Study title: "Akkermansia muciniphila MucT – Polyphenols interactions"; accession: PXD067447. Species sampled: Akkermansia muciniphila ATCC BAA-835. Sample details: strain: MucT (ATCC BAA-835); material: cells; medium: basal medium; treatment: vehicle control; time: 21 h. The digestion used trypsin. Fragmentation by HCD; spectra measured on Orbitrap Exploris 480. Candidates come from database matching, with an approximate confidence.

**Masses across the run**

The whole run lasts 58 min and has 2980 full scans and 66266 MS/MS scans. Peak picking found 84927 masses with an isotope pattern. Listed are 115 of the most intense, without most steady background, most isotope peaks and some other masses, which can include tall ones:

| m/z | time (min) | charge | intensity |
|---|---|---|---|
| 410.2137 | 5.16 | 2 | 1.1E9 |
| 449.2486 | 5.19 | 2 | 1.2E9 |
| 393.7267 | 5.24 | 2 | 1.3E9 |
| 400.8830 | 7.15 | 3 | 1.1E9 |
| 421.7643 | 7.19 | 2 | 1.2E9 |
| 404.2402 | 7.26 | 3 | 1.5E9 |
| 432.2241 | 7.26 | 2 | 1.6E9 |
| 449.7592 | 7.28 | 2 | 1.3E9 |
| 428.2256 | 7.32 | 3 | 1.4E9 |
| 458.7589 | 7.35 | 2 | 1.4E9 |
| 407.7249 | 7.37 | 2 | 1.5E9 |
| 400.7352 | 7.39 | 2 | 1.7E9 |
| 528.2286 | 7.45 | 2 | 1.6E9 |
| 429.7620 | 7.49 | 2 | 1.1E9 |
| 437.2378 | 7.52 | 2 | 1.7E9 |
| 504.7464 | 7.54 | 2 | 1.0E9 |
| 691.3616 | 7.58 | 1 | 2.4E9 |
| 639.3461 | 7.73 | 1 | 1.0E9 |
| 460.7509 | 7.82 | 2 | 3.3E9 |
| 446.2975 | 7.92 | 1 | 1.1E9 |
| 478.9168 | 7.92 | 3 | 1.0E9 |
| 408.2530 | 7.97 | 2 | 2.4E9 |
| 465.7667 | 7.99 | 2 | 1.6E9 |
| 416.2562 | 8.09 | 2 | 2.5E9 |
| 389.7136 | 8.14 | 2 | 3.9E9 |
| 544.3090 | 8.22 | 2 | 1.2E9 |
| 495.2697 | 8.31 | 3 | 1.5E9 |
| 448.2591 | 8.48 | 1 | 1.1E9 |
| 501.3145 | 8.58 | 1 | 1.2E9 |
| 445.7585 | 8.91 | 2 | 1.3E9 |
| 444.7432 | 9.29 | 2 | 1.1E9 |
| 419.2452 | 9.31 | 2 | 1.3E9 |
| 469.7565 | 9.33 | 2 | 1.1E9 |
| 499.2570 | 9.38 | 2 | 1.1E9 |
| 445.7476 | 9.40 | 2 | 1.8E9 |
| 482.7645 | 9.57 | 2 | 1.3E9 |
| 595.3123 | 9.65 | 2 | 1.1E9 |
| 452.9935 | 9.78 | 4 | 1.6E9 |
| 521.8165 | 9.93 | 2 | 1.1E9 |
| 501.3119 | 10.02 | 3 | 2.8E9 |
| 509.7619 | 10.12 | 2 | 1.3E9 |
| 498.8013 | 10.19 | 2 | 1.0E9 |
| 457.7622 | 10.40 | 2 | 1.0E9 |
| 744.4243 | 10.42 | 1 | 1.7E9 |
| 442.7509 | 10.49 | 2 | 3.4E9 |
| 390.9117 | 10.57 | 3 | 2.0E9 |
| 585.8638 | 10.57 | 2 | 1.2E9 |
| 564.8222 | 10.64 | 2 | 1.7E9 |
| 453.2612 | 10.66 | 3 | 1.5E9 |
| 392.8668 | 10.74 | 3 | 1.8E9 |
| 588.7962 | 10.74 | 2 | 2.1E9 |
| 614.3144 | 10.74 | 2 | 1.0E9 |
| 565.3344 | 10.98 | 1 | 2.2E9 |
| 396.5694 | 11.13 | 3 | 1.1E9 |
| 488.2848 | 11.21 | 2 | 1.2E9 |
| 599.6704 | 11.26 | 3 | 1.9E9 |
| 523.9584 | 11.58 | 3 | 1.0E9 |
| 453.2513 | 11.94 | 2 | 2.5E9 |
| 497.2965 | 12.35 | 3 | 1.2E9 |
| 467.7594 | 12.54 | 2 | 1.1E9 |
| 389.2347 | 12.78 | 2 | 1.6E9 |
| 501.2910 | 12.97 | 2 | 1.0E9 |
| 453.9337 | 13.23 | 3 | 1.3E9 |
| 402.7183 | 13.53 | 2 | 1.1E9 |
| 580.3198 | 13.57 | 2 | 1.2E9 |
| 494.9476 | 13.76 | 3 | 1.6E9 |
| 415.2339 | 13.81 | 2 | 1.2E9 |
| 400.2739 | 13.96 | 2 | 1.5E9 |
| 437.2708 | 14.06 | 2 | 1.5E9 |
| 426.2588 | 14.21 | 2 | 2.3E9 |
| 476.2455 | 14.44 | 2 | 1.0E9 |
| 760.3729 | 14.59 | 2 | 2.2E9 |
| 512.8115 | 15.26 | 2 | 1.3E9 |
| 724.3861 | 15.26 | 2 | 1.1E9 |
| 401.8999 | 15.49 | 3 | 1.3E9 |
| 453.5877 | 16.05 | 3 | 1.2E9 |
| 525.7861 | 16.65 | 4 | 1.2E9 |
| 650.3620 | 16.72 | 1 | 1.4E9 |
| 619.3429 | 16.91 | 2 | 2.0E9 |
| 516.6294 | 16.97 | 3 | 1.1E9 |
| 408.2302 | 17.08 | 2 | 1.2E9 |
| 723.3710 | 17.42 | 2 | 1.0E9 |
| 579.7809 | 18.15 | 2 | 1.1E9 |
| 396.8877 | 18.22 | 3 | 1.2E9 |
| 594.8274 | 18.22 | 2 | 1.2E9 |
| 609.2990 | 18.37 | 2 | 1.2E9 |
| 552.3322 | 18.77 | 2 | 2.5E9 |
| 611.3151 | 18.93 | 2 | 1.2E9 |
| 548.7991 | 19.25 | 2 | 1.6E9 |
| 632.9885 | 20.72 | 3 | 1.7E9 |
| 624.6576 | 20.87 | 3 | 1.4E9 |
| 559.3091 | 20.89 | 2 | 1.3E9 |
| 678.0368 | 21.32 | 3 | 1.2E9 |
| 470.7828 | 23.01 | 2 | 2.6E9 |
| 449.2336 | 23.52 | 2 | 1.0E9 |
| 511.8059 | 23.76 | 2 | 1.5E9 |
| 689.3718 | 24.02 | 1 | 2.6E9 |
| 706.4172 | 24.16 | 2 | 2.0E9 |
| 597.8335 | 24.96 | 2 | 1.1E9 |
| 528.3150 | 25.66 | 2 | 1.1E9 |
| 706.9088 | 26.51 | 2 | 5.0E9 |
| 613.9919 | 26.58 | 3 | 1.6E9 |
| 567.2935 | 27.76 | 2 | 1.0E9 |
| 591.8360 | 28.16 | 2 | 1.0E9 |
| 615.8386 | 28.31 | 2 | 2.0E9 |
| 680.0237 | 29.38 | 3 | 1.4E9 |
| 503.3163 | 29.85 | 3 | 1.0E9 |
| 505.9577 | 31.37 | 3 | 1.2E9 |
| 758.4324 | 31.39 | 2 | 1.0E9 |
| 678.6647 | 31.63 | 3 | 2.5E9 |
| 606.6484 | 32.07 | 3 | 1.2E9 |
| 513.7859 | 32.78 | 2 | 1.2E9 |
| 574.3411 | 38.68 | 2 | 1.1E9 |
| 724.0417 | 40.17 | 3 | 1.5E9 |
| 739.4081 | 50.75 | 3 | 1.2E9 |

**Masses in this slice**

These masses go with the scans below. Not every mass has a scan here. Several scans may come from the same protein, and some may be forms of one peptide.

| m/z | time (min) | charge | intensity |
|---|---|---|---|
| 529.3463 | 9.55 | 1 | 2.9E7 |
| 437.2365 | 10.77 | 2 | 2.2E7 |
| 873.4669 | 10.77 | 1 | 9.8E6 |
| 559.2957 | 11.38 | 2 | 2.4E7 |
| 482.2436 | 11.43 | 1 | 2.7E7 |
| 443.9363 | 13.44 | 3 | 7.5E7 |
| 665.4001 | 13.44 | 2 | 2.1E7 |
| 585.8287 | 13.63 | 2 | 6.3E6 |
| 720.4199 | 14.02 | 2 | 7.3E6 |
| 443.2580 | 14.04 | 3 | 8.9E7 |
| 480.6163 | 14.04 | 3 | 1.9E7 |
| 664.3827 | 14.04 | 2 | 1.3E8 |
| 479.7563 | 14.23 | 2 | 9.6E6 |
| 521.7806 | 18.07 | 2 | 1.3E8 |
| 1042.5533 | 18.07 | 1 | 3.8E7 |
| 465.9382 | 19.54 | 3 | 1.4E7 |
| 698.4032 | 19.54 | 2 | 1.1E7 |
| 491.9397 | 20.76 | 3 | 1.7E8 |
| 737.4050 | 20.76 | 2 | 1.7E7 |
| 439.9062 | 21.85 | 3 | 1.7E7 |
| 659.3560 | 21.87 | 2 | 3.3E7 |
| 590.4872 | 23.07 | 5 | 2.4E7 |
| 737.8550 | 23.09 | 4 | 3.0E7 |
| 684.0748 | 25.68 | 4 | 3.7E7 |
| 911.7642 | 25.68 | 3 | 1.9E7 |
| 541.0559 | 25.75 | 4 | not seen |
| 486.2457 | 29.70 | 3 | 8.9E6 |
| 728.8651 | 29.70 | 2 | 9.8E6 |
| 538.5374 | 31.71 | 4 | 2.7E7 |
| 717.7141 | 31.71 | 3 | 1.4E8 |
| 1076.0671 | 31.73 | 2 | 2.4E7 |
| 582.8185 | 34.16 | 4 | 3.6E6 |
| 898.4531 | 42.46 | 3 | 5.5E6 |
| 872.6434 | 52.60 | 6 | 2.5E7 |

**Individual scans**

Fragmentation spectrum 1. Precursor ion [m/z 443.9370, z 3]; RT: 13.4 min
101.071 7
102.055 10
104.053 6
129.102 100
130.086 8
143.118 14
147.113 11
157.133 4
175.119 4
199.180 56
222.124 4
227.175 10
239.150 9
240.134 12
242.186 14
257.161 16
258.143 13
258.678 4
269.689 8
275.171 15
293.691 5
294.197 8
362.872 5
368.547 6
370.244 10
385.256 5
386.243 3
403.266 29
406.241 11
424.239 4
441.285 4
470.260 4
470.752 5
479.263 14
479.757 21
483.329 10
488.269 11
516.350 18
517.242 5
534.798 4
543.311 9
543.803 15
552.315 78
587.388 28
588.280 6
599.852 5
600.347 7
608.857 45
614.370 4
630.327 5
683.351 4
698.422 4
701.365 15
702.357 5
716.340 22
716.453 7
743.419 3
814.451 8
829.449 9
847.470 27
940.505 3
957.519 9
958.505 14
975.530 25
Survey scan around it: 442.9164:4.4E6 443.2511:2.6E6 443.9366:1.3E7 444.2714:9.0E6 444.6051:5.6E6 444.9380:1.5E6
Interpretation: LLKQMEAIKQK (99%)
Explained peaks:
- 101.071: imm. Q
- 102.055: imm. E
- 104.053: imm. M
- 129.102: y1-H2O
- 130.086: y1-NH3
- 147.113: y1
- 199.180: a2
- 227.175: b2
- 242.186: LK internal
- 257.161: y2-H2O
- 258.143: y2-NH3
- 258.678: y4^2
- 275.171: y2
- 294.197: y5^2
- 368.547: y9^3
- 370.244: LKQ internal
- 385.256: y3-H2O
- 386.243: y3-NH3
- 403.266: y3
- 406.241: y10^3
- 424.239: y7^2
- 441.285: AIKQ internal
- 479.263: y8-H2O^2
- 479.757: y8-NH3^2
- 483.329: b4
- 488.269: y8^2
- 516.350: y4
- 517.242: KQME internal
- 543.311: y9-H2O^2
- 543.803: y9-NH3^2
- 552.315: y9^2
- 587.388: y5
- 599.852: y10-H2O^2
- 600.347: y10-NH3^2
- 608.857: y10^2
- 614.370: b5
- 698.422: y6-H2O
- 743.419: b6
- 814.451: b7
- 847.470: y7
- 957.519: y8-H2O
- 958.505: y8-NH3
- 975.530: y8

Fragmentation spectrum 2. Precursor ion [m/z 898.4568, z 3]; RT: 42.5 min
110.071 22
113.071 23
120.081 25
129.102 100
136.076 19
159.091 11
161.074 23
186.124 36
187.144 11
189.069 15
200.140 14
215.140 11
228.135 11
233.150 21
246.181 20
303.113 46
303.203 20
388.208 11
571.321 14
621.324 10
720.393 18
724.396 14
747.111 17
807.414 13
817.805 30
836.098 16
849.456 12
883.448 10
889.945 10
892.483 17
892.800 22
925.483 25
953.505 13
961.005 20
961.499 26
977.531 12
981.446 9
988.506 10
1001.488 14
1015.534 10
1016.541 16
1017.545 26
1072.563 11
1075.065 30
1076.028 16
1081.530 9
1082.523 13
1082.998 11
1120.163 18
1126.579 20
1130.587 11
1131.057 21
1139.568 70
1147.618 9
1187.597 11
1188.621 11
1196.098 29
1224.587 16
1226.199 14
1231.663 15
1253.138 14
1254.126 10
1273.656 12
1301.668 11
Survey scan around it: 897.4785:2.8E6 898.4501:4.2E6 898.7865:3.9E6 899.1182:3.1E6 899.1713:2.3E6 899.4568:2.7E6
Interpretation: GMNLEDLAHVTTRNAETFYNLGKV (90%)
Explained peaks:
- 110.071: imm. H
- 120.081: imm. F
- 136.076: imm. Y
- 161.074: a2
- 186.124: GK internal
- 189.069: b2
- 200.140: NL-CO internal
- 228.135: NL internal
- 246.181: y2
- 303.113: b3
- 303.203: y3
- 807.414: y14^2
- 925.483: y16^2
- 961.005: y17^2
- 961.499: y17^2 isotope
- 981.446: b9
- 1017.545: y18^2
- 1075.065: y19^2
- 1082.523: b19^2
- 1130.587: y20-H2O^2
- 1131.057: y20-NH3^2
- 1139.568: y20^2
- 1187.597: y21-NH3^2
- 1196.098: y21^2
- 1224.587: b22^2
- 1253.138: y22^2

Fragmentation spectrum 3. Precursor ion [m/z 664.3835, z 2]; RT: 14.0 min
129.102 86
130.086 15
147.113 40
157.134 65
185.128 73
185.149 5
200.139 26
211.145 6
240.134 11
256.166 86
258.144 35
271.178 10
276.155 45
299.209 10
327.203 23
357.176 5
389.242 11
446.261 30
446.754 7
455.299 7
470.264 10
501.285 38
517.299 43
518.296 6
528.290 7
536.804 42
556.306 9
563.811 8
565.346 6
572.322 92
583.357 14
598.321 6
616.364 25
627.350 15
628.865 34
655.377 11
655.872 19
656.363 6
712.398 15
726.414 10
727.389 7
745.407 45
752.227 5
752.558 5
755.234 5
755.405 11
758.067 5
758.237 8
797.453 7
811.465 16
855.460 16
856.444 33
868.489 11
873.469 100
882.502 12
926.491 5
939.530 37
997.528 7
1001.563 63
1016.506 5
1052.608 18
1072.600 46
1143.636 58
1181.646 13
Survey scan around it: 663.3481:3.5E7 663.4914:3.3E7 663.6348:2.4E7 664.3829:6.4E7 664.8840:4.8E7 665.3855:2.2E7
Interpretation: ALAAKQEVAGIEK (99%)
Explained peaks:
- 129.102: y1-H2O
- 130.086: y1-NH3
- 147.113: y1
- 157.134: a2
- 185.128: b2
- 200.139: AK internal
- 256.166: b3
- 258.144: y2-H2O
- 271.178: AAK internal
- 276.155: y2
- 299.209: a4
- 327.203: b4
- 357.176: QEV internal
- 389.242: y3
- 446.261: y4
- 455.299: b5
- 470.264: b10^2
- 501.285: y9^2
- 517.299: y5
- 518.296: b11-NH3^2
- 528.290: y10-NH3^2
- 536.804: y10^2
- 563.811: y11-NH3^2
- 565.346: b6-H2O
- 572.322: y11^2
- 583.357: b6
- 616.364: y6
- 628.865: y12^2
- 655.377: parent-H2O^2
- 655.872: parent-NH3^2
- 712.398: b7
- 745.407: y7
- 811.465: b8
- 855.460: y8-H2O
- 856.444: y8-NH3
- 873.469: y8
- 882.502: b9
- 939.530: b10
- 1001.563: y9
- 1052.608: b11
- 1072.600: y10
- 1143.636: y11
- 1181.646: b12

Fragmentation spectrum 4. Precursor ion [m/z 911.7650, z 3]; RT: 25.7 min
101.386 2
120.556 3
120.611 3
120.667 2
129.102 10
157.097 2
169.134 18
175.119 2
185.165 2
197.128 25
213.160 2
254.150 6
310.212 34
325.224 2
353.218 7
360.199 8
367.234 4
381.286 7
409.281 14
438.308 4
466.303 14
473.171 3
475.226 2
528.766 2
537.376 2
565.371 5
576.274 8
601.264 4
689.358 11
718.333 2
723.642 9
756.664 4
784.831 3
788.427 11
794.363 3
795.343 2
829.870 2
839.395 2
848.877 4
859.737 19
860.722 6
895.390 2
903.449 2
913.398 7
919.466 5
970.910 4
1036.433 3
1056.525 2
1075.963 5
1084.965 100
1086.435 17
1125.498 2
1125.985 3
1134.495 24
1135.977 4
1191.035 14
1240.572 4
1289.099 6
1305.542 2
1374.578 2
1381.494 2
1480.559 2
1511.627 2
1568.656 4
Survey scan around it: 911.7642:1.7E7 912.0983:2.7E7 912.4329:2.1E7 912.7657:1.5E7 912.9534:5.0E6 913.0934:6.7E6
Interpretation: no peptide assigned

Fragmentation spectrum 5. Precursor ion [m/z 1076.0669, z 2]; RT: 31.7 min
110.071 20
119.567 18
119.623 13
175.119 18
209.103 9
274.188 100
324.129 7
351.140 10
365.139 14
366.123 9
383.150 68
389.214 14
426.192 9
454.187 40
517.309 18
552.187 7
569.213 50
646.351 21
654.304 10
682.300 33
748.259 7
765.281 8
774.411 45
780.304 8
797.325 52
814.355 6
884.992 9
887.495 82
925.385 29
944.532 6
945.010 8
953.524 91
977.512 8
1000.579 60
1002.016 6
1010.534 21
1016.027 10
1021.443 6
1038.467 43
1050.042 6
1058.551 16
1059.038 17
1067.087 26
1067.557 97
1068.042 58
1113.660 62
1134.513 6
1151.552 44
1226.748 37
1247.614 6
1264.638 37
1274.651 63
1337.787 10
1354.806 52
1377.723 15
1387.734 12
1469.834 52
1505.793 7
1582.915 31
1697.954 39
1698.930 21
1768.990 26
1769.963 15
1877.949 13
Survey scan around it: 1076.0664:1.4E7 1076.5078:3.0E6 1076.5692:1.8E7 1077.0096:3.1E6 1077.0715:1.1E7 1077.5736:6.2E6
Interpretation: MNHADLDQLLILQEKDVR (99%)
Explained peaks:
- 110.071: imm. H
- 175.119: y1
- 209.103: HA internal
- 274.188: y2
- 324.129: HAD internal
- 365.139: b3-H2O
- 366.123: b3-NH3
- 383.150: b3
- 389.214: y3
- 426.192: a4
- 454.187: b4
- 517.309: y4
- 552.187: b5-NH3
- 569.213: b5
- 646.351: y5
- 654.304: a6
- 682.300: b6
- 774.411: y6
- 780.304: b7-NH3
- 797.325: b7
- 884.992: y15^2
- 887.495: y7
- 925.385: b8
- 945.010: y16-NH3^2
- 953.524: y16^2
- 1000.579: y8
- 1021.443: b9-NH3
- 1038.467: b9
- 1067.557: parent-NH3^2
- 1113.660: y9
- 1151.552: b10
- 1226.748: y10
- 1247.614: b11-NH3
- 1264.638: b11
- 1337.787: y11-NH3
- 1354.806: y11
- 1377.723: b12
- 1469.834: y12
- 1582.915: y13
- 1697.954: y14
- 1768.990: y15
- 1877.949: b16

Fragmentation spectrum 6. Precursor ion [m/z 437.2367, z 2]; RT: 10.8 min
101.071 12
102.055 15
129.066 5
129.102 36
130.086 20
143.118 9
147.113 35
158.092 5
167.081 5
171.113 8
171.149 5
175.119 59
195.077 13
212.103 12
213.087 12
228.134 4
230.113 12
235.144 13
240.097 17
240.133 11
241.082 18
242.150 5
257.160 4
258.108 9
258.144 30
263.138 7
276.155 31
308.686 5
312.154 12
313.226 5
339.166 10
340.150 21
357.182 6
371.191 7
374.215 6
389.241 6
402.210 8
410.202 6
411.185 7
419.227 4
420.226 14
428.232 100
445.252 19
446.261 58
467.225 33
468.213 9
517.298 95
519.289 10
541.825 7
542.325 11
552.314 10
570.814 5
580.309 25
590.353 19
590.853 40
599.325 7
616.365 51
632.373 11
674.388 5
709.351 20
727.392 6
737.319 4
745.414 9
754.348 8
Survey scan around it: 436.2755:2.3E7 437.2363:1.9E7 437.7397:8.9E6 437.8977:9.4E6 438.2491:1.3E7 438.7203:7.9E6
Compared with scan 3, the neutral mass is about 454.29 Da lighter. The peaks in common include scan 3's y1, y2, y3, y4, y5, y6 and y7. Moved by the same mass: scan 3's b7 to 258.108 (b2 here).
Interpretation: QEVAGIEK (99%)
Explained peaks:
- 101.071: a1
- 102.055: imm. E
- 129.066: AG internal
- 129.102: y1-H2O
- 130.086: y1-NH3
- 143.118: VA-CO internal
- 147.113: y1
- 171.113: VA internal
- 228.134: VAG internal
- 230.113: a2
- 240.097: b2-H2O
- 241.082: b2-NH3
- 242.150: AGI internal
- 258.108: b2
- 258.144: y2-H2O
- 276.155: y2
- 308.686: y6^2
- 339.166: b3-H2O
- 340.150: b3-NH3
- 357.182: b3
- 371.191: AGIE internal
- 389.241: y3
- 410.202: b4-H2O
- 411.185: b4-NH3
- 428.232: parent-H2O^2
- 446.261: y4
- 467.225: b5-H2O
- 468.213: b5-NH3
- 517.298: y5
- 580.309: b6-H2O
- 616.365: y6
- 709.351: b7-H2O
- 727.392: y7-H2O
- 745.414: y7

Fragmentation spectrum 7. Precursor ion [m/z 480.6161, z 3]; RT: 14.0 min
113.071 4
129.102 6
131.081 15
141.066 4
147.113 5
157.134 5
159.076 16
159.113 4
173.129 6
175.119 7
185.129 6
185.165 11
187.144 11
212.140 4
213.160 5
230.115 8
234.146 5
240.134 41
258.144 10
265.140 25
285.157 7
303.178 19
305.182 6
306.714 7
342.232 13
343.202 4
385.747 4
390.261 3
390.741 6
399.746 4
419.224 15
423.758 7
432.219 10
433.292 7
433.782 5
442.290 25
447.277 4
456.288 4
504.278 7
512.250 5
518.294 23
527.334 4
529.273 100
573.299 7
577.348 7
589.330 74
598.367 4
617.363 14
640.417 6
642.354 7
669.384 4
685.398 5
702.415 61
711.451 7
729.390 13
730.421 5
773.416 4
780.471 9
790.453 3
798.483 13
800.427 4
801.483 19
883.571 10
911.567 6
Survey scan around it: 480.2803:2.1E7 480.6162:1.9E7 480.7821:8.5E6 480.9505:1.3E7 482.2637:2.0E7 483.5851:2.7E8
Interpretation: LRKELASLPEQR (99%)
Explained peaks:
- 175.119: y1
- 265.140: y4^2
- 303.178: y2
- 390.741: b7-H2O^2
- 399.746: b7^2
- 432.219: y3
- 447.277: b8-H2O^2
- 456.288: b8^2
- 512.250: y4-NH3
- 527.334: b4
- 529.273: y4
- 640.417: b5
- 642.354: y5
- 711.451: b6
- 729.390: y6
- 780.471: b7-H2O
- 798.483: b7
- 800.427: y7
- 883.571: a8
- 911.567: b8
Further peaks fit a co-eluting peptide: GTVLAVNASK/2 at m/z 480.28, with y1 147.113, b2 159.076, y2 234.146, b3 258.144, y3 305.182, y4 419.224, y5 518.294, y6 589.330, y7 702.415, y8 801.483

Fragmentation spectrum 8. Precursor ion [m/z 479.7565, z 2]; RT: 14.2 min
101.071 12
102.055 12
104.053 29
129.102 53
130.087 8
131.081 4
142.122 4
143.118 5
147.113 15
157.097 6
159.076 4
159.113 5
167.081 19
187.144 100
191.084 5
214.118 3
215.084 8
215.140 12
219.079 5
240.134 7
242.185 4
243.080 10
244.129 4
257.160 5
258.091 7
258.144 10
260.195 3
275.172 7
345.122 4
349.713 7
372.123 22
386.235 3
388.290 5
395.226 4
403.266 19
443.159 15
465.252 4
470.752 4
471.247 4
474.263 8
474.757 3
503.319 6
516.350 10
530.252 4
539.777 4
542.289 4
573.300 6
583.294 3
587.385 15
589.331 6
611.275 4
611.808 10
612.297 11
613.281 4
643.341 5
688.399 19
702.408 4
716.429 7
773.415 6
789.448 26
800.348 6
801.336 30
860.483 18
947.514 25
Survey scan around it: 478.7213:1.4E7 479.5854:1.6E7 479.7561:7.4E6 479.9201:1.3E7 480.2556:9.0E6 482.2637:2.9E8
Against scan 1, this peptide measures about 371.29 Da lighter. The peaks in common include that scan's y1, y2, y3, y4 and y5. Moved by the same mass: that scan's b5 to 243.080 (b2 here), b6 to 372.123 (b3 here), b7 to 443.159 (b4 here).
Interpretation: [Gln->pyro-Glu]-QMEAIKQK (99%)
Explained peaks:
- 101.071: imm. Q
- 102.055: imm. E
- 104.053: imm. M
- 129.102: y1-H2O
- 130.087: y1-NH3
- 147.113: y1
- 215.084: a2
- 243.080: b2
- 257.160: y2-H2O
- 258.144: y2-NH3
- 275.172: y2
- 349.713: y6-H2O^2
- 372.123: b3
- 386.235: y3-NH3
- 403.266: y3
- 443.159: b4
- 470.752: parent-H2O^2
- 516.350: y4
- 587.385: y5
- 716.429: y6
Further peaks fit a co-eluting peptide: TLGSMSATGQDKIK/3 at m/z 479.59, with b2 215.140, y2 260.195, y3 388.290, y4 503.319, y6 688.399, y7 789.448, y8 860.483, y9 947.514

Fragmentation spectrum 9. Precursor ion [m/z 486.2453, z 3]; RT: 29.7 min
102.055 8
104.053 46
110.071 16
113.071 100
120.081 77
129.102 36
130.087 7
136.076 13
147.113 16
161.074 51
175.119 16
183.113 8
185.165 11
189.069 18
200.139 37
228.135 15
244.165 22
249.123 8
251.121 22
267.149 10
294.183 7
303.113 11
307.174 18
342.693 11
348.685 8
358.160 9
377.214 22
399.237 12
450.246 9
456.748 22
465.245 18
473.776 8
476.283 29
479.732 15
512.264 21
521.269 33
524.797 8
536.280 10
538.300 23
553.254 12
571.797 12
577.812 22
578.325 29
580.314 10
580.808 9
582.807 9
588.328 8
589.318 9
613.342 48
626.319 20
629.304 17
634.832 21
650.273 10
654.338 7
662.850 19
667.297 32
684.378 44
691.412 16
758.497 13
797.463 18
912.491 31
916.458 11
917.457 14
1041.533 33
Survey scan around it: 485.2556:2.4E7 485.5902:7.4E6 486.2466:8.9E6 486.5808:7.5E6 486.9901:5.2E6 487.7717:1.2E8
Against scan 2, this peptide measures about 1236.63 Da lighter. Recurring here: scan 2's b2 and b3. Shifted by that mass, divided by the ion's charge: scan 2's y16^2 to 307.174 (y5^2 here), y17^2 to 342.693 (y6^2 here), y18^2 to 399.237 (y7^2 here), y19^2 to 456.748 (y8^2 here), y22^2 to 634.832 (y11^2 here).
Interpretation: GMNLEDLAHVTTR (99%)
Explained peaks:
- 102.055: imm. E
- 104.053: imm. M
- 110.071: imm. H
- 161.074: a2
- 175.119: y1
- 189.069: b2
- 200.139: NL-CO internal
- 228.135: NL internal
- 303.113: b3
- 307.174: y5^2
- 342.693: y6^2
- 358.160: LED internal
- 377.214: y3
- 399.237: y7^2
- 456.748: y8^2
- 476.283: y4
- 512.264: y9-H2O^2
- 521.269: y9^2
- 577.812: y10^2
- 613.342: y5
- 626.319: y11-NH3^2
- 634.832: y11^2
- 684.378: y6
- 797.463: y7
- 912.491: y8
- 1041.533: y9

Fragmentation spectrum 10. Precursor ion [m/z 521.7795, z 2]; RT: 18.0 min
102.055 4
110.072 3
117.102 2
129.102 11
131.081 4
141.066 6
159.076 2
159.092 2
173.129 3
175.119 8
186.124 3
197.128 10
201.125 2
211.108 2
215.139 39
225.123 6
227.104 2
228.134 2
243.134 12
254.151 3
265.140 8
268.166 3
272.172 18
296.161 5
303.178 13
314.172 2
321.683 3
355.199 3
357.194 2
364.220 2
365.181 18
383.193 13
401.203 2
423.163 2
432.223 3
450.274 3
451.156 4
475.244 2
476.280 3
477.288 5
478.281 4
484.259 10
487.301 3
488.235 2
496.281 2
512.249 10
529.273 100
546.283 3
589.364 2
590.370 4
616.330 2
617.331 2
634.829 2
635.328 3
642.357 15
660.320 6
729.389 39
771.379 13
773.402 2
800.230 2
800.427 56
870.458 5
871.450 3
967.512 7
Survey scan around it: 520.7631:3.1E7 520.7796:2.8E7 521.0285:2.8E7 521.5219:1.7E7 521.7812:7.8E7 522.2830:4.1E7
Against scan 7, the neutral mass is about 397.28 Da lighter. Shared peaks include scan 7's y1, y2, y3, y4, y4^2, y5, y6 and y7. Moved by the same mass: scan 7's b5 to 243.134 (b2 here), b6 to 314.172 (b3 here), b7 to 401.203 (b4 here).
Interpretation: ELASLPEQR (99%)
Explained peaks:
- 102.055: a1
- 131.081: AS-CO internal
- 141.066: AS-H2O internal
- 159.076: AS internal
- 173.129: SL-CO internal
- 175.119: y1
- 201.125: SL internal
- 215.139: a2
- 225.123: b2-H2O
- 227.104: PE internal
- 243.134: b2
- 265.140: y4^2
- 296.161: b3-H2O
- 303.178: y2
- 314.172: b3
- 321.683: y5^2
- 383.193: b4-H2O
- 401.203: b4
- 432.223: y3
- 496.281: b5-H2O
- 512.249: y4-NH3
- 529.273: y4
- 642.357: y5
- 729.389: y6
- 800.427: y7
Further peaks fit a co-eluting peptide: VQESGKPMKMPPLNAYHR/4 at m/z 521.52, with b2 228.134, y3 475.244, y4 546.283, y5 660.320, y6 773.402, y7 870.458, y8 967.512

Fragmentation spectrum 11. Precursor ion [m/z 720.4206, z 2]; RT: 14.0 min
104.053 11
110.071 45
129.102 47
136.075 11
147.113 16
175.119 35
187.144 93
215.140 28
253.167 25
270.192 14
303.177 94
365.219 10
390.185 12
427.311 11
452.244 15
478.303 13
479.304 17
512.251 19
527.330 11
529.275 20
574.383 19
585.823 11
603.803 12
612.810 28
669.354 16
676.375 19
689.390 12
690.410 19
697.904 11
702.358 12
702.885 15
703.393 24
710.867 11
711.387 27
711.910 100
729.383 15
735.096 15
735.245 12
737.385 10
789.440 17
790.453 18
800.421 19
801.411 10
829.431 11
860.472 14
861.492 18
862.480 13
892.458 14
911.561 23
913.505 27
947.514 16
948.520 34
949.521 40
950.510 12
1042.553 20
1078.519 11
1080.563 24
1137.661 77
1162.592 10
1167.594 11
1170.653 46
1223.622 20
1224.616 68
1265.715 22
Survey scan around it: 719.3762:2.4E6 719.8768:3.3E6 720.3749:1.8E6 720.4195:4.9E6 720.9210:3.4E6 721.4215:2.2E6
The same neutral mass as scan 7, at another charge and at about the same time. Shared peaks include scan 7's b4, b8, y1, y2, y4, y6 and y7.
Interpretation: LRKELASLPEQR (99%)
Explained peaks:
- 175.119: y1
- 253.167: b2-NH3
- 270.192: b2
- 303.177: y2
- 512.251: y4-NH3
- 527.330: b4
- 529.275: y4
- 585.823: y10^2
- 711.387: y6-H2O
- 711.910: parent-NH3^2
- 729.383: y6
- 800.421: y7
- 911.561: b8
- 913.505: y8
- 1042.553: y9
- 1137.661: b10
- 1170.653: y10
- 1265.715: b11

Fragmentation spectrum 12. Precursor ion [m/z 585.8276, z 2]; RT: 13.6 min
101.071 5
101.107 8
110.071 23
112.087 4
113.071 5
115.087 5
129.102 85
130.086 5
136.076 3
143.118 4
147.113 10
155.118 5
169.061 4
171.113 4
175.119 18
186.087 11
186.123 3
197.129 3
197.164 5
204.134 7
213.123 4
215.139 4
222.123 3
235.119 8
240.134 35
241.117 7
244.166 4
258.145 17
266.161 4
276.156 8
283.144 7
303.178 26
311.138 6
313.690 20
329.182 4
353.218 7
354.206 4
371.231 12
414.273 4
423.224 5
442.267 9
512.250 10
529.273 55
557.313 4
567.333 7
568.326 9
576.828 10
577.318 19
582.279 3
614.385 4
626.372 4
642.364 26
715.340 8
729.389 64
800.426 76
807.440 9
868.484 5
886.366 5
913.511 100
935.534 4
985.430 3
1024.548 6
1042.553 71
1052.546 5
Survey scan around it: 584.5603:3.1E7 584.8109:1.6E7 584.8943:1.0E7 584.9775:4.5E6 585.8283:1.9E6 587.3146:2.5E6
Against scan 10, this peptide measures about 128.10 Da heavier. Recurring here: scan 10's y1, y2, y4, y5, y6 and y7. Moved by the same mass: scan 10's b2 to 371.231 (b3 here), b3 to 442.267 (b4 here).
Interpretation: KELASLPEQR (99%)
Explained peaks:
- 101.071: imm. Q
- 101.107: a1
- 112.087: imm. R-NH3
- 175.119: y1
- 240.134: b2-H2O
- 241.117: b2-NH3
- 258.145: b2
- 303.178: y2
- 353.218: b3-H2O
- 354.206: b3-NH3
- 371.231: b3
- 414.273: a4
- 442.267: b4
- 512.250: y4-NH3
- 529.273: y4
- 576.828: parent-H2O^2
- 577.318: parent-NH3^2
- 642.364: y5
- 729.389: y6
- 800.426: y7
- 868.484: b8
- 913.511: y8
- 1024.548: y9-H2O
- 1042.553: y9

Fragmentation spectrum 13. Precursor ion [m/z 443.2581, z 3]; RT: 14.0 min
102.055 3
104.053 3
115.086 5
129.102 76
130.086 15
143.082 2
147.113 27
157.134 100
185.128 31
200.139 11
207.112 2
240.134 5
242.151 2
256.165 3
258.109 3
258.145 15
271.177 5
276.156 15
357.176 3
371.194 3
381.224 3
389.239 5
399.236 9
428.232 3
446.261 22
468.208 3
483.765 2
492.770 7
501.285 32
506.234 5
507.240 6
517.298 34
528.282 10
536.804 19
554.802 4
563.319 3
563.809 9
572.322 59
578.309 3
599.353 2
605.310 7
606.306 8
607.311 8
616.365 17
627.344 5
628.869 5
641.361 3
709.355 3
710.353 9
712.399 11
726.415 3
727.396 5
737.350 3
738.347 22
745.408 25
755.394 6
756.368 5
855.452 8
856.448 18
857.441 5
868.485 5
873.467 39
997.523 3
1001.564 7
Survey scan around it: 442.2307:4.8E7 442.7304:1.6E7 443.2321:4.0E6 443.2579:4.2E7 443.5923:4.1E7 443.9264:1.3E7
The same neutral mass as scan 3, at another charge and at about the same time. Recurring here: scan 3's y6, y7, y8, y9, y9^2, y10^2, y11^2 and y12^2.
Interpretation: ALAAKQEVAGIEK (99%)
Explained peaks:
- 102.055: imm. E
- 115.086: AA-CO internal
- 129.102: y1-H2O
- 130.086: y1-NH3
- 143.082: AA internal
- 147.113: y1
- 157.134: a2
- 185.128: b2
- 200.139: AK internal
- 242.151: AGI internal
- 256.165: b3
- 258.109: QE internal
- 258.145: y2-H2O
- 271.177: AAK internal
- 276.156: y2
- 357.176: QEV internal
- 371.194: AGIE internal
- 389.239: y3
- 399.236: AAKQ internal
- 428.232: y8-H2O^2
- 446.261: y4
- 492.770: y9-NH3^2
- 501.285: y9^2
- 517.298: y5
- 536.804: y10^2
- 563.319: y11-H2O^2
- 563.809: y11-NH3^2
- 572.322: y11^2
- 616.365: y6
- 628.869: y12^2
- 712.399: b7
- 727.396: y7-H2O
- 745.408: y7
- 855.452: y8-H2O
- 856.448: y8-NH3
- 873.467: y8
- 1001.564: y9

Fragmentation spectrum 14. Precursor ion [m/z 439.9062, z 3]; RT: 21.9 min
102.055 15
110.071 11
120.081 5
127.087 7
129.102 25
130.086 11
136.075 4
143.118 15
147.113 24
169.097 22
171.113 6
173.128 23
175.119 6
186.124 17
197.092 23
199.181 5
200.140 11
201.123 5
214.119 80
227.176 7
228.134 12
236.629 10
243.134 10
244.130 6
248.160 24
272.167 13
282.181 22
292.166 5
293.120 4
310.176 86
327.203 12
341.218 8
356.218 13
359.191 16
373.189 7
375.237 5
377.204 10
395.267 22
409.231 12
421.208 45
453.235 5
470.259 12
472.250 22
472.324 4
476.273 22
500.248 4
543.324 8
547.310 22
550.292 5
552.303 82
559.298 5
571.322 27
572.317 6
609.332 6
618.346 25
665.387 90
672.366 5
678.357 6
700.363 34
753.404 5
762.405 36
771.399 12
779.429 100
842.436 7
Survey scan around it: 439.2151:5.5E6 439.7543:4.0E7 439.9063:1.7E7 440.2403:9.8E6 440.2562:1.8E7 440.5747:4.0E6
Interpretation: SIRDVEAAVETK (99%)
Explained peaks:
- 102.055: imm. E
- 129.102: y1-H2O
- 130.086: y1-NH3
- 147.113: y1
- 173.128: a2
- 201.123: b2
- 236.629: b4^2
- 248.160: y2
- 359.191: y3-H2O
- 377.204: y3
- 472.250: b4
- 476.273: y4
- 500.248: RDVE internal
- 543.324: a5
- 547.310: y5
- 550.292: y10-H2O^2
- 559.298: y10^2
- 571.322: b5
- 618.346: y6
- 672.366: a6
- 700.363: b6
- 771.399: b7
- 842.436: b8
Further peaks fit a co-eluting peptide: VNIIEYK/2 at m/z 439.75, with b2 214.119, y2 310.176, b3 327.203, y4 552.303, y5 665.387, y6 779.429

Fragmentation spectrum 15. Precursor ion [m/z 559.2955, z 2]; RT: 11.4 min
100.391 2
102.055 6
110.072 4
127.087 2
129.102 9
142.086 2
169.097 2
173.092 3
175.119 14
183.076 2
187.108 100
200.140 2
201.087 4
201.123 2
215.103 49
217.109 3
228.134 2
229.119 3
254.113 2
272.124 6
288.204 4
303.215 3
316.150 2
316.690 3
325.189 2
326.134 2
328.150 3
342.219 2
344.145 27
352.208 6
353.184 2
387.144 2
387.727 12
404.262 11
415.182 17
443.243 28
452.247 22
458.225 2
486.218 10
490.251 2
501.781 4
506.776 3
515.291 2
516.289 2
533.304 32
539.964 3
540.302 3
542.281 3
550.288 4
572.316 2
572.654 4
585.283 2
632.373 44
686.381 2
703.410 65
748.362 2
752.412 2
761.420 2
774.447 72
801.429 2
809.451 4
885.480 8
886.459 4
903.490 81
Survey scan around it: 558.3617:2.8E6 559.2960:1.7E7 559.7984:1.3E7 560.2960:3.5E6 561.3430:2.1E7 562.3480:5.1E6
Interpretation: DVEAAVETKR (99%)
Explained peaks:
- 102.055: imm. E
- 173.092: EA-CO internal
- 175.119: y1
- 183.076: EA-H2O internal
- 187.108: a2
- 201.087: EA internal
- 201.123: VE-CO internal
- 215.103: b2
- 229.119: VE internal
- 254.113: EAA-H2O internal
- 272.124: EAA internal
- 303.215: y2
- 316.150: a3
- 316.690: y5^2
- 326.134: b3-H2O
- 344.145: b3
- 352.208: y6^2
- 387.727: y7^2
- 404.262: y3
- 415.182: b4
- 443.243: y8-H2O^2
- 452.247: y8^2
- 458.225: a5
- 486.218: b5
- 501.781: y9^2
- 515.291: y4-H2O
- 533.304: y4
- 550.288: parent-H2O^2
- 585.283: b6
- 632.373: y5
- 686.381: y6-NH3
- 703.410: y6
- 774.447: y7
- 885.480: y8-H2O
- 886.459: y8-NH3
- 903.490: y8

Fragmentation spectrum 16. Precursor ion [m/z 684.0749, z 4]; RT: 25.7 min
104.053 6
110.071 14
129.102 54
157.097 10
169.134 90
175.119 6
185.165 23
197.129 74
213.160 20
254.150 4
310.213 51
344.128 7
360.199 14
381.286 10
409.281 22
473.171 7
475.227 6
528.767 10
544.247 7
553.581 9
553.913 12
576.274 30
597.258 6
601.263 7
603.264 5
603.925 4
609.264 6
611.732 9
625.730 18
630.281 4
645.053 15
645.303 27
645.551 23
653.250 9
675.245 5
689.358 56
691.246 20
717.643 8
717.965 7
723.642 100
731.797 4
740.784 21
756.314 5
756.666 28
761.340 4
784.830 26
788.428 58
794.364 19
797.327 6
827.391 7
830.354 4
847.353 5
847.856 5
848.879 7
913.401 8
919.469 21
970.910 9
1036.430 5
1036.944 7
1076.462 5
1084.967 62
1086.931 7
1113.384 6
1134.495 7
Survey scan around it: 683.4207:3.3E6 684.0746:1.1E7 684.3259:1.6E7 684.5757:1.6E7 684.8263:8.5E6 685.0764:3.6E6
Interpretation: GVPVIVPMDE[Dehydrated]KGH[Oxidation]CGGCHMVITDNAR (20%); else GVPVIVPMDE[Dehydrated]KGHCGGCH[Oxidation]MVITDNAR (5%)
Same sequence; the site is what is uncertain.
Explained peaks for the first candidate:
- 104.053: imm. M
- 110.071: imm. H
- 129.102: a2
- 157.097: b2
- 169.134: VP-CO internal
- 175.119: y1
- 185.165: VI-CO internal
- 197.129: VP internal
- 213.160: VI internal
- 254.150: b3
- 310.213: PVI internal
- 344.128: PMD internal
- 360.199: y3
- 409.281: VPVI internal
- 475.227: y4
- 528.767: y9^2
- 576.274: y5
- 609.264: y17^3
- 645.053: y24^4
- 645.303: y24^4 isotope
- 645.551: y24^4 2nd isotope
- 689.358: y6
- 723.642: y20^3
- 756.314: y14-H2O^2
- 756.666: y21^3
- 784.830: y15-H2O^2
- 788.428: y7
- 794.364: y22^3
- 848.879: y16-H2O^2
- 913.401: y17^2
- 919.469: y8
- 970.910: y18^2
- 1036.430: y19^2
- 1084.967: y20^2
- 1134.495: y21^2

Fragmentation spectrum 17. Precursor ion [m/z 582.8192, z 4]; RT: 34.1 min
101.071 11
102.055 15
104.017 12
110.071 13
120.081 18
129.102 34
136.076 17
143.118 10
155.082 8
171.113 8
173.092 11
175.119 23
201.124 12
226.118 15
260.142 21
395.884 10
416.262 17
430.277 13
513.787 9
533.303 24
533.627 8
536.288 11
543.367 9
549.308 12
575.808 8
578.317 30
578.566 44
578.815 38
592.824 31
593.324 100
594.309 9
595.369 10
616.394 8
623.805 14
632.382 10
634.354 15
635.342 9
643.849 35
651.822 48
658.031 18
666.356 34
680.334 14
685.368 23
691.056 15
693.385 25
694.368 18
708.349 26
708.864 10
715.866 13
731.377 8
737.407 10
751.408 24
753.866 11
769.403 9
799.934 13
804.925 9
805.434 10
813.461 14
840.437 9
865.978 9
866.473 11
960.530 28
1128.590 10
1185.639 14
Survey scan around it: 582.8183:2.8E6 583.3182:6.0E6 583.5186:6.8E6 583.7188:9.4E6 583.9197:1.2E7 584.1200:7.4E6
Relative to scan 15, the neutral mass is about 1210.67 Da heavier. Recurring here: that scan's y1, y4 and y5.
Interpretation: QEVAGIEKSIRDVEAAVETKR (90%)
Explained peaks:
- 101.071: a1
- 102.055: imm. E
- 175.119: y1
- 533.303: y4
- 578.317: parent-H2O^4
- 578.566: parent-NH3^4
- 578.815: parent-NH3^4 isotope
- 632.382: y5
- 634.354: y17^3
- 658.031: y18^3
- 685.368: y12-NH3^2
- 691.056: y19^3
- 737.407: y13^2
- 769.403: b14-NH3^2
- 804.925: b15-NH3^2
- 840.437: b16-NH3^2
- 865.978: y15^2
- 866.473: y15^2 isotope

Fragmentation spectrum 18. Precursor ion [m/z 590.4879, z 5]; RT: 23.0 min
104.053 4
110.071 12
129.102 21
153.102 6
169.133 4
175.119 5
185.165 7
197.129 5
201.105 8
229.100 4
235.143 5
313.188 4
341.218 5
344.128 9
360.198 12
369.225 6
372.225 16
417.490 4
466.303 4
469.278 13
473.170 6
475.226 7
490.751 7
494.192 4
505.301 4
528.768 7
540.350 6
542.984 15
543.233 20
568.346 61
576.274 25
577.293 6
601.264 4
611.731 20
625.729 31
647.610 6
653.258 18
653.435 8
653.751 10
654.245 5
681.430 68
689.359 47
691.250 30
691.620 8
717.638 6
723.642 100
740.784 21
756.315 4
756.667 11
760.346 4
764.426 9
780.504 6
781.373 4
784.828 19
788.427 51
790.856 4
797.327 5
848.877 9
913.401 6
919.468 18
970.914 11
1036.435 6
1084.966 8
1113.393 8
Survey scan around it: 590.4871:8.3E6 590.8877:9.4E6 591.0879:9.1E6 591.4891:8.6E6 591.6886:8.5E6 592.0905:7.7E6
Interpretation: SKGVPVIVPM[Oxidation]DE[Dehydrated]KGHCGGCHMVITDNAR (35%); else SKGVPVIVPMD[Dehydrated]EKGH[Oxidation]CGGCHMVITDNAR (30%); else SKGVPVIVPM[Oxidation]D[Dehydrated]EKGHCGGCHMVITDNAR (20%)
Same sequence; the site is what is uncertain.
Explained peaks for the first candidate:
- 104.053: imm. M
- 110.071: imm. H
- 169.133: VP-CO internal
- 175.119: y1
- 197.129: VP internal
- 235.143: b5^2
- 341.218: b7^2
- 360.198: y3
- 372.225: b4
- 469.278: b5
- 475.226: y4
- 528.768: y9^2
- 540.350: a6
- 568.346: b6
- 576.274: y5
- 653.435: a7
- 681.430: b7
- 689.359: y6
- 723.642: y20^3
- 756.667: y21^3
- 780.504: b8
- 788.427: y7
- 919.468: y8
- 1036.435: y19^2
- 1084.966: y20^2

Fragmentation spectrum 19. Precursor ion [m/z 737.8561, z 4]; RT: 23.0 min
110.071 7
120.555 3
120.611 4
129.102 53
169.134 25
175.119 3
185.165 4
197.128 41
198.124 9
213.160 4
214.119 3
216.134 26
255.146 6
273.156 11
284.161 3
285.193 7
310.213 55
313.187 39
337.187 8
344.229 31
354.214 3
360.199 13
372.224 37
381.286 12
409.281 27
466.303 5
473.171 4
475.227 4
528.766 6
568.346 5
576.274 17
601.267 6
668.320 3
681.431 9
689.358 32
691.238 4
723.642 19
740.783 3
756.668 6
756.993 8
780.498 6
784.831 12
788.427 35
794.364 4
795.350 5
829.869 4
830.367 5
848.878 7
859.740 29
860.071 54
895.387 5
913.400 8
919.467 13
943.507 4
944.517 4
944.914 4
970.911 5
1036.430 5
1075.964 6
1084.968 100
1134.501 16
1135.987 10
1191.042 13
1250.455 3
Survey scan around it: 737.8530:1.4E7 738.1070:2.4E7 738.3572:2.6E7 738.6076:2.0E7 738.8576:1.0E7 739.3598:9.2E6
Interpretation: SKGVPVIVPM[Oxidation]DE[Dehydrated]KGHCGGCHMVITDNAR (30%); else SKGVPVIVPMD[Dehydrated]EKGH[Oxidation]CGGCHMVITDNAR (30%); else SKGVPVIVPM[Oxidation]D[Dehydrated]EKGHCGGCHMVITDNAR (20%)
Same sequence; the site is what is uncertain.
Explained peaks for the first candidate:
- 110.071: imm. H
- 169.134: VP-CO internal
- 175.119: y1
- 185.165: VI-CO internal
- 197.128: VP internal
- 198.124: b2-H2O
- 213.160: VI internal
- 216.134: b2
- 255.146: b3-H2O
- 273.156: b3
- 285.193: KGV internal
- 310.213: PVI internal
- 344.229: a4
- 354.214: b4-H2O
- 360.199: y3
- 372.224: b4
- 409.281: VPVI internal
- 475.227: y4
- 528.766: y9^2
- 568.346: b6
- 576.274: y5
- 681.431: b7
- 689.358: y6
- 723.642: y20^3
- 756.668: y21^3
- 780.498: b8
- 788.427: y7
- 794.364: y22^3
- 859.740: y24^3
- 860.071: y24^3 isotope
- 919.467: y8
- 1036.430: y19^2
- 1075.964: y20-H2O^2
- 1084.968: y20^2
- 1134.501: y21^2
- 1191.042: y22^2

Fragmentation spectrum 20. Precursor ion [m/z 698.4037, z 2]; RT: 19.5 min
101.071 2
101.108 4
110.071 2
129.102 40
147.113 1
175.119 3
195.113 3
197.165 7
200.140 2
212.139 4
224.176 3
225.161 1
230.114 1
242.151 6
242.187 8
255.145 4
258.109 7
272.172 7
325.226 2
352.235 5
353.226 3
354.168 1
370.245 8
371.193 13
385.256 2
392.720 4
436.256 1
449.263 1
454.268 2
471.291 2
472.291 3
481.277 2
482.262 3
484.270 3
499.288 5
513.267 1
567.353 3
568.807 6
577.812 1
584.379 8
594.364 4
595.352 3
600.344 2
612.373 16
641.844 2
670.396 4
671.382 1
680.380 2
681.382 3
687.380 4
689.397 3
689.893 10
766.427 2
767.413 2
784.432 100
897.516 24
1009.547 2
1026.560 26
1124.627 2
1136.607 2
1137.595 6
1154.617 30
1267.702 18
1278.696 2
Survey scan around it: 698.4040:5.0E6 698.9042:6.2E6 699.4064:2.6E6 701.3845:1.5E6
Interpretation: KLQELPSQSLPR (99%)
Explained peaks:
- 101.071: imm. Q
- 101.108: a1
- 175.119: y1
- 224.176: b2-H2O
- 225.161: b2-NH3
- 230.114: QE-CO internal
- 242.151: LQ internal
- 242.187: b2
- 255.145: y2-NH3
- 258.109: QE internal
- 272.172: y2
- 352.235: b3-H2O
- 370.245: b3
- 371.193: LQE internal
- 385.256: y3
- 392.720: y7^2
- 449.263: y8^2
- 471.291: a4
- 472.291: y4
- 481.277: b4-H2O
- 482.262: b4-NH3
- 499.288: b4
- 513.267: PSQSL internal
- 568.807: y10-H2O^2
- 577.812: y10^2
- 584.379: a5
- 594.364: b5-H2O
- 600.344: y5
- 612.373: b5
- 687.380: y6
- 689.397: parent-H2O^2
- 689.893: parent-NH3^2
- 766.427: y7-H2O
- 784.432: y7
- 897.516: y8
- 1026.560: y9
- 1124.627: b10
- 1136.607: y10-H2O
- 1137.595: y10-NH3
- 1154.617: y10
- 1267.702: y11

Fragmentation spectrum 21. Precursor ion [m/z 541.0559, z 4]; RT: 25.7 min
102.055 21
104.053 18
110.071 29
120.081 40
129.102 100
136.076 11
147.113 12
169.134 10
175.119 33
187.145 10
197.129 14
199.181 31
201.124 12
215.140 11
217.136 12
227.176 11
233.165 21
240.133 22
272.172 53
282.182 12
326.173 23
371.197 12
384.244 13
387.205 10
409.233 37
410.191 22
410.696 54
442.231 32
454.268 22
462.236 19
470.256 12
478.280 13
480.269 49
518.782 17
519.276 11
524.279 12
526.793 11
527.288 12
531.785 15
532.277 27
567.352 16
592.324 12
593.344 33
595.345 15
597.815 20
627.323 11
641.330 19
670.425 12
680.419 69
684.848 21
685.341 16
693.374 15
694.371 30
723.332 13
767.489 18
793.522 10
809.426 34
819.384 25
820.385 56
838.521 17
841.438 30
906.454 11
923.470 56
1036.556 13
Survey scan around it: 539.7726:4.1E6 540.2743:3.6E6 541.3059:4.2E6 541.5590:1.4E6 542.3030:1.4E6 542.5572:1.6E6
Interpretation: LIKPVEISSGTLNESIAHPR (99%)
Explained peaks:
- 102.055: imm. E
- 110.071: imm. H
- 169.134: b3-H2O^2
- 175.119: y1
- 199.181: a2
- 227.176: b2
- 272.172: y2
- 326.173: PVE internal
- 409.233: y3
- 454.268: KPVE internal
- 462.236: y8^2
- 480.269: y4
- 518.782: y9^2
- 597.815: y11^2
- 641.330: y12^2
- 684.848: y13^2
- 793.522: b7
- 809.426: y7
- 906.454: y8-NH3
- 923.470: y8
- 1036.556: y9

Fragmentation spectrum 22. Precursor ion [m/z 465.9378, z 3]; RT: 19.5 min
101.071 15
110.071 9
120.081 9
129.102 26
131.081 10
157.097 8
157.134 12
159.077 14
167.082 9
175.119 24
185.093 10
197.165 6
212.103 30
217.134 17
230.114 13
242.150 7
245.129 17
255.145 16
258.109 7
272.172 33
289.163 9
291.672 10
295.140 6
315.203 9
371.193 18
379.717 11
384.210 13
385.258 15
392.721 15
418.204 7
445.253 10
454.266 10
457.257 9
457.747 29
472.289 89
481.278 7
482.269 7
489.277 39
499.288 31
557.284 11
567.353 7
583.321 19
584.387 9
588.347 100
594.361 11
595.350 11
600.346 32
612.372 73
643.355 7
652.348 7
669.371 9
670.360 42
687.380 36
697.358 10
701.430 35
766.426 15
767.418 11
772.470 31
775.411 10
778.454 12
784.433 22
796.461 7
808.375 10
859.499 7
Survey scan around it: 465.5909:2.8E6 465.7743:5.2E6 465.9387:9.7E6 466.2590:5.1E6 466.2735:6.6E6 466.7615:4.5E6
The same neutral mass as scan 20, in a different charge state and at about the same time. The peaks in common include scan 20's y1, y2, y3, y4, y5, y6, y7 and y7^2.
Interpretation: KLQELPSQSLPR (99%)
Explained peaks:
- 101.071: imm. Q
- 157.097: PS-CO internal
- 167.082: PS-H2O internal
- 175.119: y1
- 185.093: PS internal
- 230.114: QE-CO internal
- 242.150: LQ internal
- 255.145: y2-NH3
- 258.109: QE internal
- 272.172: y2
- 291.672: y5-H2O^2
- 371.193: LQE internal
- 384.210: y7-NH3^2
- 385.258: y3
- 392.721: y7^2
- 472.289: y4
- 481.278: b4-H2O
- 499.288: b4
- 583.321: y5-NH3
- 594.361: b5-H2O
- 595.350: b5-NH3
- 600.346: y5
- 612.372: b5
- 669.371: y6-H2O
- 670.360: y6-NH3
- 687.380: y6
- 766.426: y7-H2O
- 778.454: b7-H2O
- 784.433: y7
- 796.461: b7

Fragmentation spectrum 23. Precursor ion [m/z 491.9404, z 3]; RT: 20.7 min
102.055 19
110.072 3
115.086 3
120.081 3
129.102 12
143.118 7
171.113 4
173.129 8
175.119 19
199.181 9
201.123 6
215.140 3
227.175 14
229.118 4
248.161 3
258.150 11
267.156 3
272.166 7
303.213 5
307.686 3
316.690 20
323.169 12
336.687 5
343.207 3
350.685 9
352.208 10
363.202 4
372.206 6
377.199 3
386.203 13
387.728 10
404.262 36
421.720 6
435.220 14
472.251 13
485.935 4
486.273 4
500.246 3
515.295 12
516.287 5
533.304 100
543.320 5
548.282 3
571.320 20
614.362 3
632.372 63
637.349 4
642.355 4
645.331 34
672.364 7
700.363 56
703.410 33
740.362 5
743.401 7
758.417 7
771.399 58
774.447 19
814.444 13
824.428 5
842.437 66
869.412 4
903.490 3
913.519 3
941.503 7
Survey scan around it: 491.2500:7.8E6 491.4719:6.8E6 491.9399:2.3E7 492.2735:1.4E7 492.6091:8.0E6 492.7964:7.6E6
Compared with scan 14, the neutral mass is about 156.10 Da heavier. Recurring here: scan 14's b2, b4, b5, b6, b7 and b8. Moved by the same mass: that scan's y1 to 303.213 (y2 here), y2 to 404.262 (y3 here), y3 to 533.304 (y4 here), y4 to 632.372 (y5 here), y5 to 703.410 (y6 here).
Interpretation: SIRDVEAAVETKR (99%)
Explained peaks:
- 102.055: imm. E
- 143.118: AV-CO internal
- 171.113: AV internal
- 173.129: a2
- 175.119: y1
- 201.123: b2
- 229.118: VE internal
- 258.150: y4-H2O^2
- 267.156: y4^2
- 303.213: y2
- 307.686: y5-H2O^2
- 316.690: y5^2
- 343.207: y6-H2O^2
- 350.685: b6^2
- 352.208: y6^2
- 377.199: b7-H2O^2
- 386.203: b7^2
- 387.728: y7^2
- 404.262: y3
- 421.720: b8^2
- 472.251: b4
- 485.935: parent-H2O^3
- 486.273: parent-H2O^3 isotope
- 500.246: RDVE internal
- 515.295: y4-H2O
- 533.304: y4
- 571.320: b5
- 614.362: y5-H2O
- 632.372: y5
- 637.349: y11^2
- 672.364: a6
- 700.363: b6
- 703.410: y6
- 743.401: a7
- 771.399: b7
- 774.447: y7
- 814.444: a8
- 824.428: b8-H2O
- 842.437: b8
- 903.490: y8
- 941.503: b9

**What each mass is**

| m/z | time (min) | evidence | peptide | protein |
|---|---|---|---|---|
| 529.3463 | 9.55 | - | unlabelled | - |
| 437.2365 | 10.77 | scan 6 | QEVAGIEK | Uncharacterized protein (B2UPD4) |
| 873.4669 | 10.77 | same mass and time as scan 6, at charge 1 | QEVAGIEK | Uncharacterized protein (B2UPD4) |
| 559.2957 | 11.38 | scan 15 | DVEAAVETKR | Uncharacterized protein (B2UPD4) |
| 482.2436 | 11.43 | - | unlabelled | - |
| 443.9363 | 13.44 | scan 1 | LLKQMEAIKQK | Uncharacterized protein (B2UPD4) |
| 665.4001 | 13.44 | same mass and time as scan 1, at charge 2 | LLKQMEAIKQK | Uncharacterized protein (B2UPD4) |
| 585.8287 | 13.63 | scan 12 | KELASLPEQR | Uncharacterized protein (B2UPD4) |
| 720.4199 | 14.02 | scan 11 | LRKELASLPEQR | Uncharacterized protein (B2UPD4) |
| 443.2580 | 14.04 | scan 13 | ALAAKQEVAGIEK | Uncharacterized protein (B2UPD4) |
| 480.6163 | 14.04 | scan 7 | LRKELASLPEQR | Uncharacterized protein (B2UPD4) |
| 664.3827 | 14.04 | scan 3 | ALAAKQEVAGIEK | Uncharacterized protein (B2UPD4) |
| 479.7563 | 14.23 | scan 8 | [Gln->pyro-Glu]-QMEAIKQK | Uncharacterized protein (B2UPD4) |
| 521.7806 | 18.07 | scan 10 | ELASLPEQR | Uncharacterized protein (B2UPD4) |
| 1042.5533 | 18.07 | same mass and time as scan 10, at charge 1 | ELASLPEQR | Uncharacterized protein (B2UPD4) |
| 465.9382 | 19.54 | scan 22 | KLQELPSQSLPR | DNA repair protein RadC (B2URH1) |
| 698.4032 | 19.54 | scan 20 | KLQELPSQSLPR | DNA repair protein RadC (B2URH1) |
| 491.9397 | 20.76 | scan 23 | SIRDVEAAVETKR | Uncharacterized protein (B2UPD4) |
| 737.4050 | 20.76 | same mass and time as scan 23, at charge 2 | SIRDVEAAVETKR | Uncharacterized protein (B2UPD4) |
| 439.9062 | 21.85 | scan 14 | SIRDVEAAVETK | Uncharacterized protein (B2UPD4) |
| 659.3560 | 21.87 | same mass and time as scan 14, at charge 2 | SIRDVEAAVETK | Uncharacterized protein (B2UPD4) |
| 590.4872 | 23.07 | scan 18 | SKGVPVIVPM[Oxidation]DE[Dehydrated]KGHCGGCHMVITDNAR (site uncertain) | Uncharacterized protein (B2UPD4) |
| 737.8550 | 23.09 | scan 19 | SKGVPVIVPM[Oxidation]DE[Dehydrated]KGHCGGCHMVITDNAR (site uncertain) | Uncharacterized protein (B2UPD4) |
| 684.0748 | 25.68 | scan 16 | GVPVIVPMDE[Dehydrated]KGH[Oxidation]CGGCHMVITDNAR (only a guess) | Uncharacterized protein (B2UPD4), if the peptide is right |
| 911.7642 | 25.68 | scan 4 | unlabelled | - |
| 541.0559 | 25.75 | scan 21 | LIKPVEISSGTLNESIAHPR | DNA repair protein RadC (B2URH1) |
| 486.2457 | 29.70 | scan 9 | GMNLEDLAHVTTR | TatD-related deoxyribonuclease (B2UQC0) |
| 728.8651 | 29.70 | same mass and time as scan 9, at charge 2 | GMNLEDLAHVTTR | TatD-related deoxyribonuclease (B2UQC0) |
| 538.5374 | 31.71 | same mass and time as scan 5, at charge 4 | MNHADLDQLLILQEKDVR | Uncharacterized protein (B2UPD4) |
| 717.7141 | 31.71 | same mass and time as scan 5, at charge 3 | MNHADLDQLLILQEKDVR | Uncharacterized protein (B2UPD4) |
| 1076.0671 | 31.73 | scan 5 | MNHADLDQLLILQEKDVR | Uncharacterized protein (B2UPD4) |
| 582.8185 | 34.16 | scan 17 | QEVAGIEKSIRDVEAAVETKR | Uncharacterized protein (B2UPD4) |
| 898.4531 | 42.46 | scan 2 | GMNLEDLAHVTTRNAETFYNLGKV | TatD-related deoxyribonuclease (B2UQC0) |
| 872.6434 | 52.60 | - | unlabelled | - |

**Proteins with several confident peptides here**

- Scans 1, 3, 5, 6, 7, 8, 10, 11, 12, 13, 14, 15, 17, 18, 19 and 23: 13 peptides of Uncharacterized protein (Amuc_0574, B2UPD4). These scans cover residues 7-24, 28-39, 42-78 and 192-219 of its 239 residues. Scan 16 may belong here too.
- Scans 2 and 9: 2 peptides of TatD-related deoxyribonuclease (Amuc_0822, B2UQC0). These scans cover residues 248-271 of its 271 residues.
- Scans 20, 21 and 22: 2 peptides of DNA repair protein RadC (Amuc_1231, B2URH1). These scans cover residues 5-16 and 139-158 of its 246 residues.